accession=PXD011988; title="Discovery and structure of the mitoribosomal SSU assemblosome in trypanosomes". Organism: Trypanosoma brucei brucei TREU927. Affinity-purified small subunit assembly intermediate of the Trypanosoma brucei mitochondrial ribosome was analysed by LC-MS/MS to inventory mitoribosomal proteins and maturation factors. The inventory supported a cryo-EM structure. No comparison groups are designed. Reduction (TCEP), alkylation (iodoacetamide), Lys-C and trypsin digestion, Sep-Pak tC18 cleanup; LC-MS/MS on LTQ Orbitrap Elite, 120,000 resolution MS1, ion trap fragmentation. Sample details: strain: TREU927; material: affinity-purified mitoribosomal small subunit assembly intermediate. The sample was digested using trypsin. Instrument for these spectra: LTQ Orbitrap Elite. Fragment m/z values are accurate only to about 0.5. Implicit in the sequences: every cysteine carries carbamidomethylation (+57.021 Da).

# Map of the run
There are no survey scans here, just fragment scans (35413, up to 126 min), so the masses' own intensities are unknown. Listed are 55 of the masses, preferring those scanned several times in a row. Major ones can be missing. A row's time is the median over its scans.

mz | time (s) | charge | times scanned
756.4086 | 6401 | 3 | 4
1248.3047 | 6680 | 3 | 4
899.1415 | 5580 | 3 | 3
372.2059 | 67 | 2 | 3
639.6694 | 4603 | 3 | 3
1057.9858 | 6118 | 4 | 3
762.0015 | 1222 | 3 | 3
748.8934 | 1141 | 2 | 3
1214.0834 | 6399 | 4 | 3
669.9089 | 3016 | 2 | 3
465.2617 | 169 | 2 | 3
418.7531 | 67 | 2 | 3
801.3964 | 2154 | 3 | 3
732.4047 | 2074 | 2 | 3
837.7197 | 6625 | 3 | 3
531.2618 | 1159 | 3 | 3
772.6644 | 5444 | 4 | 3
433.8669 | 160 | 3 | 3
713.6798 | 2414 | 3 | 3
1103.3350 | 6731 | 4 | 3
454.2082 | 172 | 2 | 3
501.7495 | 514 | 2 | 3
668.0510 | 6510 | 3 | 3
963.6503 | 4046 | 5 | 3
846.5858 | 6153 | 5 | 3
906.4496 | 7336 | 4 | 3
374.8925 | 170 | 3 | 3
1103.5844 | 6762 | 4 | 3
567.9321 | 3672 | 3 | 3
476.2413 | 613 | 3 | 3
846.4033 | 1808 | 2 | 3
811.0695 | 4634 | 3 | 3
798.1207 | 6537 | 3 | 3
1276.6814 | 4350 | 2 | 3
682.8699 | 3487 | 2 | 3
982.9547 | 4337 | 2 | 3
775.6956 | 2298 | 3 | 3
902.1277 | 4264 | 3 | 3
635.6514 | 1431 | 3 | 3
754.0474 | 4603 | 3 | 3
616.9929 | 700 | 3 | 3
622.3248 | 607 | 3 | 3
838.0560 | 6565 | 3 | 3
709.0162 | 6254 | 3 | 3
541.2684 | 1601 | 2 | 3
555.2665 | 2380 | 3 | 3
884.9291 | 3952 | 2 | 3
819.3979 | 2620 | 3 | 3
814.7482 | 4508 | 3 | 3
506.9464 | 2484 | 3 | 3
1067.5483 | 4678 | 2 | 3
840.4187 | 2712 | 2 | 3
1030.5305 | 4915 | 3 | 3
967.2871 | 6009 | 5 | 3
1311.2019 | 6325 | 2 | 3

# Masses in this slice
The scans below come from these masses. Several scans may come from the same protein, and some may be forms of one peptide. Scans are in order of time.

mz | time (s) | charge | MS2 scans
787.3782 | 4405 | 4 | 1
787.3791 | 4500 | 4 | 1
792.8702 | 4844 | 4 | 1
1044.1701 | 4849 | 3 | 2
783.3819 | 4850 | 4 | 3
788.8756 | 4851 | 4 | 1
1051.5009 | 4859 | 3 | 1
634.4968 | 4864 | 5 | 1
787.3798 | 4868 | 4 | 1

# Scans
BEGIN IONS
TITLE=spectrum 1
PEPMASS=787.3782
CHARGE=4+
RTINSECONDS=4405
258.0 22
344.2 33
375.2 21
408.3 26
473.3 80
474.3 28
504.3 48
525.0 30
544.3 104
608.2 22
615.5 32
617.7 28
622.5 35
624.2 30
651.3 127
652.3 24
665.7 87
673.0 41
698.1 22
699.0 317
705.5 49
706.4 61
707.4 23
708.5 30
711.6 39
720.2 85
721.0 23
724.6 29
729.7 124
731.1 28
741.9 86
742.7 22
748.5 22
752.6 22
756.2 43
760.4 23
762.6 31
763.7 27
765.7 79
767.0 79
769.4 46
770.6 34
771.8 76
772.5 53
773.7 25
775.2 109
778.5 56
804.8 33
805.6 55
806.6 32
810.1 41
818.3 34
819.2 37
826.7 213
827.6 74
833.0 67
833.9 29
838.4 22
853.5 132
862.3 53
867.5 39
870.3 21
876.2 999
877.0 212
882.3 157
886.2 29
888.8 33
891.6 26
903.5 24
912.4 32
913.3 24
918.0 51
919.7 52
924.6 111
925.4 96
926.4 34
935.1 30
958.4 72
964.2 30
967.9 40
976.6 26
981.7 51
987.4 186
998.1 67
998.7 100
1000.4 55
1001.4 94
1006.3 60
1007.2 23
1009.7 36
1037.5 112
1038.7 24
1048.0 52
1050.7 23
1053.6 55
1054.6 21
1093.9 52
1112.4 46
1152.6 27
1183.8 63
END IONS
Candidate sequences:
1. TGIHYSDVLDHWVQVPM(ox)VEAAMFEVEK | confident, 98%
Peak assignments: b(15)²⁺ at 876.2, b(18)³⁺ or y(12)²⁺ at 699.0, b(14)²⁺ at 826.7, y(7) at 853.5, y(5) at 651.3, y(8) or b(16)²⁺ at 924.6, b(19)³⁺ at 741.9, y(9) at 1053.6, y(4) at 504.3, y(5) isotope at 652.3, y(9) isotope at 1054.6

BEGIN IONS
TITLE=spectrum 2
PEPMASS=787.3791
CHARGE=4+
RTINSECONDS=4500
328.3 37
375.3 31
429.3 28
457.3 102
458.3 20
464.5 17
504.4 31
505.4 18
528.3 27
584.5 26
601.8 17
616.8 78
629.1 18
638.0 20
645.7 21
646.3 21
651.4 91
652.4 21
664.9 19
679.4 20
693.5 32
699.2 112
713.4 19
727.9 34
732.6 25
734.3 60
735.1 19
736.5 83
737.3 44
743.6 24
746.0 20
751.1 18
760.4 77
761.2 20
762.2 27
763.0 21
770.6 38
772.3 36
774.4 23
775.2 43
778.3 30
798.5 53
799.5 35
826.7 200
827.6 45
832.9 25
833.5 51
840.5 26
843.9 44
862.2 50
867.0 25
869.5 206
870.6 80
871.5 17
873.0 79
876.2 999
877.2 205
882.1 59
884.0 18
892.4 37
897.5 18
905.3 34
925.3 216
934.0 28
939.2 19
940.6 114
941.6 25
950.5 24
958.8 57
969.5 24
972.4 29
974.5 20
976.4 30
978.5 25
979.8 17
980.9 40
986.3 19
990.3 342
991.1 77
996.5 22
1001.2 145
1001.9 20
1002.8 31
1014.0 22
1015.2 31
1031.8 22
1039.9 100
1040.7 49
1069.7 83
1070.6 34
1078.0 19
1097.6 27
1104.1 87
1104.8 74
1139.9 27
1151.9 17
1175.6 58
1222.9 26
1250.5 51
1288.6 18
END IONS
Same precursor as scan 1, but 2 min later. A modification may sit on another residue here, which would move the fragments between the two sites. The peaks in common include that scan's b(14)²⁺, b(15)²⁺, y(4) and y(5).
Candidate sequences:
1. TGIHYSDVLDHWVQVPMVEAAM(ox)FEVEK | confident, 99%
Peak assignments: b(15)²⁺ at 876.2, b(17)²⁺ at 990.3, y(7) at 869.5, b(14)²⁺ at 826.7, b(26)³⁺ at 1001.2, y(8) at 940.6, y(12)²⁺ at 699.2, b(18)²⁺ at 1039.9, y(5) at 651.4, b(19)²⁺ at 1104.1, y(9) at 1069.7, b(19)³⁺ at 736.5, y(7) isotope at 870.6, y(6) at 798.5, y(15)²⁺ at 862.2, y(6) isotope at 799.5, y(9) isotope at 1070.6, y(4) at 504.4, y(3) at 375.3, y(8) isotope at 941.6, b(7) at 774.4, y(5) isotope at 652.4

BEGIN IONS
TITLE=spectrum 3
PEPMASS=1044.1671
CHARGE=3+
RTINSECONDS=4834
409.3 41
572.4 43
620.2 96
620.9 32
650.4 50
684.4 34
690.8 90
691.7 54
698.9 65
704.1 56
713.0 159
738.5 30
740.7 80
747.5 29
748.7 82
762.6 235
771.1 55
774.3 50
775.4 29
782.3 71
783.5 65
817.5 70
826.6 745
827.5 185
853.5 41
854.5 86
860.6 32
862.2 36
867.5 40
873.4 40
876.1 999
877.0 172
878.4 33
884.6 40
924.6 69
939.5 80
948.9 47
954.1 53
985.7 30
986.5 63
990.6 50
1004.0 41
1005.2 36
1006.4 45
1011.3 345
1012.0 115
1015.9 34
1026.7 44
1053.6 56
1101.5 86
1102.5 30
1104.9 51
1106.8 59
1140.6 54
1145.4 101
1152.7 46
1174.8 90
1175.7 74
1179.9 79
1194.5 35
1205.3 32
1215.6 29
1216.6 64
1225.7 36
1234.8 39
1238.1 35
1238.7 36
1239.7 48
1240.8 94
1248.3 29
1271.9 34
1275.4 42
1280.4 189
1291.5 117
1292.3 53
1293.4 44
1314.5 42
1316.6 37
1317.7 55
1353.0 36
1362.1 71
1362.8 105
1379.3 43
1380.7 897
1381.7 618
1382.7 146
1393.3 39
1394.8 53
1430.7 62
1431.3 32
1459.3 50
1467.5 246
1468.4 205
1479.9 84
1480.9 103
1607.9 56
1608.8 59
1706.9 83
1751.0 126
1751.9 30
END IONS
Compared with scan 1, the neutral mass is about 16.00 Da lighter. The peaks in common include that scan's b(14)²⁺, b(15)²⁺, y(7) and y(9).
Candidate sequences:
1. TGIHYSDVLDHWVQVPMVEAAMFEVEK | confident, 99%
Peak assignments: b(15)²⁺ at 876.1, y(12) at 1380.7, b(14)²⁺ at 826.6, y(12) isotope at 1381.7, b(13)²⁺ at 762.6, y(22)²⁺ at 1280.4, b(12)²⁺ at 713.0, b(15) at 1751.0, b(11)²⁺ at 620.2, b(22)²⁺ at 1240.8, y(12)²⁺ at 690.8, b(10) at 1101.5, y(13) at 1479.9, y(15) at 1706.9, y(6) at 782.3, b(9) at 986.5, y(14) isotope at 1608.8, y(14) at 1607.9, y(9) at 1053.6, b(7) at 774.3, y(10) at 1152.7, b(5) at 572.4, b(4) at 409.3, y(7) at 853.5, b(8) at 873.4, b(11) at 1238.7, b(15) isotope at 1751.9, b(10) isotope at 1102.5, b(7) isotope at 775.4

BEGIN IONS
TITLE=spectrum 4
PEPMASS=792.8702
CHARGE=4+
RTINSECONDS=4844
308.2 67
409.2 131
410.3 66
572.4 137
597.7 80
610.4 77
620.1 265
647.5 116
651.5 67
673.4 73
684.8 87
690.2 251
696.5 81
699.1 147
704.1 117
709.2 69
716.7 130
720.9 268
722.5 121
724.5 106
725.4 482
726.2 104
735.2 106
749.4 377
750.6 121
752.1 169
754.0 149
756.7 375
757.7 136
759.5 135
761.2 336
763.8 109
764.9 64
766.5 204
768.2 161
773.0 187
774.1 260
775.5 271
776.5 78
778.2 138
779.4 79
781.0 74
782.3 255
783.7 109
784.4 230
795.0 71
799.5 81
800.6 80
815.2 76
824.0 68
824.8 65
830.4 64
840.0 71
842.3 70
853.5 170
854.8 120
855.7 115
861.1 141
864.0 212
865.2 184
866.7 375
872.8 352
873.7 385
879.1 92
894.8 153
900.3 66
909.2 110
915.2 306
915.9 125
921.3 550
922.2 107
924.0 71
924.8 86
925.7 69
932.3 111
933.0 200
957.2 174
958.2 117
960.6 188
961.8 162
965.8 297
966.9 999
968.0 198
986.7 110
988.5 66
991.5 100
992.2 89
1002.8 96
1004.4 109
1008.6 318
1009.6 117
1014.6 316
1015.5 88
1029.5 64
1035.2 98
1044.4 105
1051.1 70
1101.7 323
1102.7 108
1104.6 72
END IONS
Compared with scan 2, the neutral mass is about 21.96 Da heavier. Shared peaks include that scan's y(5). Moved by the same mass, divided by the ion's charge: scan 2's b(26)³⁺ to 1008.6, y(15)²⁺ to 872.8.
Candidate sequences:
1. TGIHYSDVLDHWVQVPM(ox)VEAAMFEVEK plus a sodium ion in place of a proton (+21.982 Da), site not determined | probable, 85%
Peak assignments: y(24)³⁺ at 966.9, b(19)³⁺ at 749.4, y(22)³⁺ at 866.7, y(15)²⁺ at 872.8, b(10) at 1101.7, b(26)³⁺ at 1008.6, b(11)²⁺ at 620.1, y(6) at 782.3, y(7) at 853.5, b(5) at 572.4, y(13)²⁺ at 759.5, b(4) at 409.2, b(10) isotope at 1102.7, y(5) at 651.5

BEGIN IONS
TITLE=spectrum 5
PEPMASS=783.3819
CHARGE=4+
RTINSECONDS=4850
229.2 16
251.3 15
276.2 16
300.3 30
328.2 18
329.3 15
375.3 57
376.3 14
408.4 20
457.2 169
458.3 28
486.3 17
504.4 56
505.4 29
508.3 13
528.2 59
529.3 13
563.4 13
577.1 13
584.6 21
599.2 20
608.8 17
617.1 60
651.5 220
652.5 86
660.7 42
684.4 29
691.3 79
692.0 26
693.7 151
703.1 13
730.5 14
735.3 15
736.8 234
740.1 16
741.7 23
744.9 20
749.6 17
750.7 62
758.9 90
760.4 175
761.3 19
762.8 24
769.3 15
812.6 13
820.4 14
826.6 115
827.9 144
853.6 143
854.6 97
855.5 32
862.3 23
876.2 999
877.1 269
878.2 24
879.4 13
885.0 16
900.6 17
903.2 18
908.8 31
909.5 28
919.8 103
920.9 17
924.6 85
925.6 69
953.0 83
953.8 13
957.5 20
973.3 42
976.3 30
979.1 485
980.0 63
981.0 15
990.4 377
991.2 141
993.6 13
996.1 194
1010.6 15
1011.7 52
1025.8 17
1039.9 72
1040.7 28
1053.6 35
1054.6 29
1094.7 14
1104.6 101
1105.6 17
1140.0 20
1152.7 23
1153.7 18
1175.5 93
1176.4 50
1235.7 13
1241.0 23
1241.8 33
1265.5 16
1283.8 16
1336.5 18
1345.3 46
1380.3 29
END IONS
The same neutral mass as scan 3, in a different charge state and at about the same time. Recurring here: scan 3's b(13)²⁺, b(14)²⁺, b(15)²⁺, b(22)²⁺, y(7), y(9) and y(10).
Candidate sequences:
1. TGIHYSDVLDHWVQVPMVEAAMFEVEK | confident, 99%
Peak assignments: b(15)²⁺ at 876.2, b(17)²⁺ at 990.4, b(19)³⁺ at 736.8, y(5) at 651.5, b(20)³⁺ at 760.4, b(18)³⁺ at 693.7, b(22)³⁺ at 827.9, y(7) at 853.6, b(14)²⁺ at 826.6, b(24)³⁺ at 919.8, y(7) isotope at 854.6, b(21)²⁺ at 1175.5, y(5) isotope at 652.5, y(8) at 924.6, b(25)³⁺ at 953.0, b(18)²⁺ at 1039.9, y(3) at 375.3, y(4) at 504.4, y(9) at 1053.6, y(9) isotope at 1054.6, b(13)²⁺ at 762.8, b(22)²⁺ at 1241.0, y(10) at 1152.7, y(10) isotope at 1153.7, y(3) isotope at 376.3

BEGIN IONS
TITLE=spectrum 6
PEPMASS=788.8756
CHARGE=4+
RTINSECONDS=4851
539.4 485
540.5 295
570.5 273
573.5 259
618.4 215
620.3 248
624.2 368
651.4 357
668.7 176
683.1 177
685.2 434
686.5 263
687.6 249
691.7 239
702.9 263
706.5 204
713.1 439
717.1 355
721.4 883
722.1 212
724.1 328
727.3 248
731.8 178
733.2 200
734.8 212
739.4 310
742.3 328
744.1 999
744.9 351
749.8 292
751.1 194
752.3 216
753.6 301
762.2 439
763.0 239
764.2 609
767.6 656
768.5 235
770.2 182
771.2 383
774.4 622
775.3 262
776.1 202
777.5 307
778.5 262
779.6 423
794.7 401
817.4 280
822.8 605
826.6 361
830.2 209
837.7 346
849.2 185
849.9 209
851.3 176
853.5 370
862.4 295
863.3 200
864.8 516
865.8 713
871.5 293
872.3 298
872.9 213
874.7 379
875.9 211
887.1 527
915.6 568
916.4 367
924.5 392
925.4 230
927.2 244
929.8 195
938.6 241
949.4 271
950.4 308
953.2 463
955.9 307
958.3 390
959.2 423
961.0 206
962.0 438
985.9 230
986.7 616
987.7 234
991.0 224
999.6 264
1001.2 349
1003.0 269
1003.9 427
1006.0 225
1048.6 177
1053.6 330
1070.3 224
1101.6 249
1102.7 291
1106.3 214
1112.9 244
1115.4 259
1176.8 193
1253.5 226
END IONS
Candidate sequences: not identified

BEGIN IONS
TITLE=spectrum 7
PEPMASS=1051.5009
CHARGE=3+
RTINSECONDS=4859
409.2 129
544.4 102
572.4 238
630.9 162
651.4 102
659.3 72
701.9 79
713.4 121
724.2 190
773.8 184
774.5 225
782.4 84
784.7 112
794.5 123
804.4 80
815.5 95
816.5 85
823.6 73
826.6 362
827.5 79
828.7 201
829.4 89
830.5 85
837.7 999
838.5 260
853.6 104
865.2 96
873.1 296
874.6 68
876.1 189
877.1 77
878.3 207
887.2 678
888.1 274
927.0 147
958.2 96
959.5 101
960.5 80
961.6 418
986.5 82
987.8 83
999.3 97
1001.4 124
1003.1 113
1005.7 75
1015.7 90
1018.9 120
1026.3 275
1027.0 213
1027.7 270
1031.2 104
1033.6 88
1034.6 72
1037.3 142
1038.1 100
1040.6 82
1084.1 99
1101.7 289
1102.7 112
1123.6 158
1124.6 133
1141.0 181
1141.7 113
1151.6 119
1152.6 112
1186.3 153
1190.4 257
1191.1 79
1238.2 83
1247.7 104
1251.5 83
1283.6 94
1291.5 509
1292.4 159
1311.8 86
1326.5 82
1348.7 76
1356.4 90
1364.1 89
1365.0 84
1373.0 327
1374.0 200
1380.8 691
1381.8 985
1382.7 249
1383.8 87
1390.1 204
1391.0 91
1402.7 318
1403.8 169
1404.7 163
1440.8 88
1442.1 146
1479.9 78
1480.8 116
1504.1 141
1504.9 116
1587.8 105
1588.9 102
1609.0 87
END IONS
Relative to scan 4, this peptide measures about 15.97 Da lighter. Recurring here: that scan's b(4), b(5), y(5), y(6) and y(7).
Candidate sequences:
1. TGIHYSDVLDHWVQVPMVEAAMFEVEK, carrying a sodium ion in place of a proton (+21.982 Da) at an undetermined site | probable, 90%
Peak assignments: b(14)²⁺ at 837.7, y(12) at 1380.8, b(15)²⁺ at 887.2, y(22)²⁺ at 1291.5, y(23)²⁺ at 1373.0, y(20)²⁺ at 1190.4, b(5) at 572.4, b(7) at 774.5, b(24)²⁺ at 1390.1, b(12)²⁺ at 724.2, b(13)²⁺ at 773.8, y(19)²⁺ at 1141.0, b(11)²⁺ at 630.9, b(10) at 1123.6, b(21)²⁺ at 1186.3, b(26)²⁺ at 1504.1, b(10) isotope at 1124.6, b(4) at 409.2, b(17)²⁺ at 1001.4, y(7) at 853.6, y(21)²⁺ at 1247.7, y(5) at 651.4, y(18)²⁺ at 1084.1, y(11) at 1283.6, y(17)²⁺ at 1015.7, y(6) at 782.4, b(9) at 986.5, y(14)²⁺ at 804.4, y(13) at 1479.9, b(6) at 659.3

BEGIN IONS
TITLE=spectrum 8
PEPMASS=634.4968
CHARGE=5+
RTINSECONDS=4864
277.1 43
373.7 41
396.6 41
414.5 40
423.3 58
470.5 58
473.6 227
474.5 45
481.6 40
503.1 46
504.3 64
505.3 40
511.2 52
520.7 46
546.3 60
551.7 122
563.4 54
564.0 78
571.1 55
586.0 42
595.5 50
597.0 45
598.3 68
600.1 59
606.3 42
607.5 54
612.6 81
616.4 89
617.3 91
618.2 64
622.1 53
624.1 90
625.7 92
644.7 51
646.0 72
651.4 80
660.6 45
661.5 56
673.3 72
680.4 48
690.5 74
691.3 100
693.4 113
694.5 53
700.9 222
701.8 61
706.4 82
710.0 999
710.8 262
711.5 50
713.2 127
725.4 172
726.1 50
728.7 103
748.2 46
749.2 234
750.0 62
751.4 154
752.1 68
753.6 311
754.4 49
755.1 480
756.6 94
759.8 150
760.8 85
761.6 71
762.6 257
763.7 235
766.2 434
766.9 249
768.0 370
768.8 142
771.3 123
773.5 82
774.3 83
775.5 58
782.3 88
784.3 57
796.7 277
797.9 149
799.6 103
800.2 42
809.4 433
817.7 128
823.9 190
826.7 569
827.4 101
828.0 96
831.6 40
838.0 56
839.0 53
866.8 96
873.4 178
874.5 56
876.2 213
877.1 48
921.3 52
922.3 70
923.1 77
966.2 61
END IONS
Compared with scan 5, the neutral mass is about 37.95 Da heavier. The peaks in common include that scan's b(13)²⁺, b(14)²⁺, b(15)²⁺, y(4) and y(5).
Candidate sequences:
1. TGIHYSDVLDHWVQVPMVEAAMFEVEK and a potassium ion in place of a proton (+37.956 Da), position not fixed by the fragments | probable, 90%
Peak assignments: y(12)²⁺ at 710.0, b(14)²⁺ at 826.7, y(19)³⁺ at 766.2, b(13)-H2O²⁺ at 753.6, b(13)²⁺ at 762.6, b(15)²⁺ at 876.2, b(8) at 873.4, y(13)²⁺ at 759.8, b(12)²⁺ at 713.2, y(6) at 782.3, b(7) at 774.3, y(5) at 651.4, y(4) at 504.3, b(8) isotope at 874.5

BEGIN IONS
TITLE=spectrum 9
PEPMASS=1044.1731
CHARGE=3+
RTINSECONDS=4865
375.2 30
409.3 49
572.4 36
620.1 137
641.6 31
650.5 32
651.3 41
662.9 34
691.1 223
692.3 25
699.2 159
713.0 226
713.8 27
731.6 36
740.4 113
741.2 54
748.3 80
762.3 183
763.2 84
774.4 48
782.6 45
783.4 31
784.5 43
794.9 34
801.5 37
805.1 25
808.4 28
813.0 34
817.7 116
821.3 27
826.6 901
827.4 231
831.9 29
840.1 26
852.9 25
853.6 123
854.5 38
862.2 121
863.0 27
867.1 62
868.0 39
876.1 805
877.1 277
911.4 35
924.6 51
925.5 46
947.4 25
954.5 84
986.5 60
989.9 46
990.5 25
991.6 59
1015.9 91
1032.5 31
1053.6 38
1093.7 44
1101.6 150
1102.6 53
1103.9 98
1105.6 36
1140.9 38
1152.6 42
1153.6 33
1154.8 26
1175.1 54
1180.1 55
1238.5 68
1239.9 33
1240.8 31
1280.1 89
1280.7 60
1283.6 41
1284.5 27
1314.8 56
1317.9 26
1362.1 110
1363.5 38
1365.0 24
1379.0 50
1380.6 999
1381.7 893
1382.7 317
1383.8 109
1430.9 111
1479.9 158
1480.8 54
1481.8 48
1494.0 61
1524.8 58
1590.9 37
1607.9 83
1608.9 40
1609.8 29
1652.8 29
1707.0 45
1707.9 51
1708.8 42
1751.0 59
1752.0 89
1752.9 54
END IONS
Same neutral mass as scan 5, at another charge and at about the same time. Recurring here: that scan's b(13)²⁺, b(14)²⁺, b(15)²⁺, b(21)²⁺, y(3), y(7), y(9) and y(10).
Candidate sequences:
1. TGIHYSDVLDHWVQVPMVEAAMFEVEK | confident, 99%
Peak assignments: y(12) at 1380.6, b(14)²⁺ at 826.6, y(12) isotope at 1381.7, b(15)²⁺ at 876.1, b(12)²⁺ at 713.0, y(12)²⁺ at 691.1, b(13)²⁺ at 762.3, y(13) at 1479.9, b(10) at 1101.6, b(11)²⁺ at 620.1, y(7) at 853.6, b(14)-H2O²⁺ at 817.7, y(13)²⁺ at 740.4, y(23)²⁺ at 1362.1, b(19)²⁺ at 1103.9, y(17)²⁺ at 1015.9, y(22)²⁺ at 1280.1, y(14) at 1607.9, b(11) at 1238.5, b(9) at 986.5, b(15) at 1751.0, b(21)²⁺ at 1175.1, y(13) isotope at 1480.8, b(10) isotope at 1102.6, y(15) isotope at 1707.9, b(24)²⁺ at 1379.0, b(4) at 409.3, b(7) at 774.4, y(15) at 1707.0, y(6) at 782.6, y(10) at 1152.6, y(11) at 1283.6, y(14) isotope at 1608.9, y(9) at 1053.6, y(7) isotope at 854.5, b(5) at 572.4, y(10) isotope at 1153.6, y(3) at 375.2, y(11) isotope at 1284.5

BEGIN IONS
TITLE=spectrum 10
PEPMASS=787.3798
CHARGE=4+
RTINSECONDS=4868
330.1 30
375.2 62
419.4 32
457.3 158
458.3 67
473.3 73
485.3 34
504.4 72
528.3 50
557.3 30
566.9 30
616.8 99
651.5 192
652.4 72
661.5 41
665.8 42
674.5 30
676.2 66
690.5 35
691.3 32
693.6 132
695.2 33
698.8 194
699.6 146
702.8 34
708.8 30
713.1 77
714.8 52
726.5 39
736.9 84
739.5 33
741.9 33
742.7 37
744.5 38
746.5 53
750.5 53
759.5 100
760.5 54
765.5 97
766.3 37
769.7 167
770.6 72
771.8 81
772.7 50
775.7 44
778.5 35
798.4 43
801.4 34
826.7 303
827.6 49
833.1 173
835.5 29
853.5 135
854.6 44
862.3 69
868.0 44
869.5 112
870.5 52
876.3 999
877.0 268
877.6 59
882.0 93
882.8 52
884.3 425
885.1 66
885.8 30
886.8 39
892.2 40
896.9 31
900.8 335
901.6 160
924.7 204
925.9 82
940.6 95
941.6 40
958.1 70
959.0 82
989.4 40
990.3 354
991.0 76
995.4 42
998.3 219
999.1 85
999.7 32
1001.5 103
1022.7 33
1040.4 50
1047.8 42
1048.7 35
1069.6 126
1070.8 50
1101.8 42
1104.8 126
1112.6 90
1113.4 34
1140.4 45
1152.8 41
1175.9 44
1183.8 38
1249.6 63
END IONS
The same precursor as scan 2, but 6 min later. The peaks in common include that scan's b(17)²⁺, y(3), y(4), y(5), y(6), y(7), y(8) and y(9).
Candidate sequences:
1. TGIHYSDVLDHWVQVPMVEAAM(ox)FEVEK | probable, 90%
2. TGIHYSDVLDHWVQVPM(ox)VEAAMFEVEK | unlikely, 10%
Peak assignments, assuming the first: b(15)²⁺ at 876.3, b(17)²⁺ at 990.3, b(14)²⁺ at 826.7, b(16)²⁺ at 924.7, y(5) at 651.5, b(22)³⁺ at 833.1, b(18)³⁺ at 693.6, y(9) at 1069.6, y(7) at 869.5, b(16)³⁺ at 616.8, y(8) at 940.6, b(23)³⁺ at 882.0, y(5) isotope at 652.4, y(4) at 504.4, y(3) at 375.2, y(7) isotope at 870.5, y(9) isotope at 1070.8, y(6) at 798.4, y(8) isotope at 941.6

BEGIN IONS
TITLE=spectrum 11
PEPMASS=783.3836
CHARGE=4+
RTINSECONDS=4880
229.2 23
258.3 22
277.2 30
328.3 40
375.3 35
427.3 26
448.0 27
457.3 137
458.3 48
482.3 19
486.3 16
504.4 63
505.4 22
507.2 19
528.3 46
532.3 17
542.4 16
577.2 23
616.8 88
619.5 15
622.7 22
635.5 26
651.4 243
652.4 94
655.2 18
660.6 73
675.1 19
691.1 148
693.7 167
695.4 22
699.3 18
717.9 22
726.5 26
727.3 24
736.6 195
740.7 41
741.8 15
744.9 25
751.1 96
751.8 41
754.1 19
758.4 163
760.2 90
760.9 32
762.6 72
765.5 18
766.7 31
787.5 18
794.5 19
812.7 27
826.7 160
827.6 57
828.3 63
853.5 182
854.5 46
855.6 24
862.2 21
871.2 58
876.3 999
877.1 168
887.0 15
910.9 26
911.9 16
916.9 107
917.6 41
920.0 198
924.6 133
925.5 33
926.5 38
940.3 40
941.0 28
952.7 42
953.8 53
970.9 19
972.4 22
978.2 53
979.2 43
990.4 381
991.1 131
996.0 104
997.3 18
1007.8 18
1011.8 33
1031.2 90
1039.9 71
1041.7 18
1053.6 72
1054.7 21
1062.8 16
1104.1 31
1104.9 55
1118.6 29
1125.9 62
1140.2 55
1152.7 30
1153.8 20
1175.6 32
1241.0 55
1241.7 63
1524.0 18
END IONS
Same precursor as scan 5. Recurring here: scan 5's b(19)³⁺, b(20)³⁺, y(3), y(4), y(5), y(7), y(9) and y(10).
Candidate sequences:
1. TGIHYSDVLDHWVQVPMVEAAMFEVEK | confident, 99%
Peak assignments: b(15)²⁺ at 876.3, b(17)²⁺ at 990.4, y(5) at 651.4, b(19)³⁺ at 736.6, y(7) at 853.5, b(18)³⁺ at 693.7, b(14)²⁺ at 826.7, y(12)²⁺ at 691.1, y(8) or b(16)²⁺ at 924.6, y(5) isotope at 652.4, b(20)³⁺ at 760.2, b(16)³⁺ at 616.8, b(13)²⁺ at 762.6, y(9) at 1053.6, b(18)²⁺ at 1039.9, y(4) at 504.4, y(7) isotope at 854.5, y(13)²⁺ at 740.7, y(3) at 375.3, b(19)²⁺ at 1104.1, y(10) at 1152.7, y(7)²⁺ at 427.3, y(4) isotope at 505.4, y(2)-H2O at 258.3, y(9) isotope at 1054.7, y(10) isotope at 1153.8

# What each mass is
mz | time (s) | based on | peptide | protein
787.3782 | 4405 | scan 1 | TGIHYSDVLDHWVQVPM(ox)VEAAMFEVEK | Tb06.4F7.280
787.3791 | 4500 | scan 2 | TGIHYSDVLDHWVQVPMVEAAM(ox)FEVEK | Tb06.4F7.280
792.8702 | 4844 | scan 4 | TGIHYSDVLDHWVQVPM(ox)VEAAMFEVEK plus a sodium ion in place of a proton (+21.982 Da), site not determined | Tb06.4F7.280
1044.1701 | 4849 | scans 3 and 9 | TGIHYSDVLDHWVQVPMVEAAMFEVEK | Tb06.4F7.280
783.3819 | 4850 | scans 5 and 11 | TGIHYSDVLDHWVQVPMVEAAMFEVEK | Tb06.4F7.280
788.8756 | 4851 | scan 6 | unknown | -
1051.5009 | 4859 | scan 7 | TGIHYSDVLDHWVQVPMVEAAMFEVEK with a sodium ion in place of a proton (+21.982 Da) (unlocalised) | Tb06.4F7.280
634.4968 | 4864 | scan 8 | TGIHYSDVLDHWVQVPMVEAAMFEVEK + a potassium ion in place of a proton (+37.956 Da) (site open) | Tb06.4F7.280
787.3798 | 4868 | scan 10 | TGIHYSDVLDHWVQVPMVEAAM(ox)FEVEK (site uncertain) | Tb06.4F7.280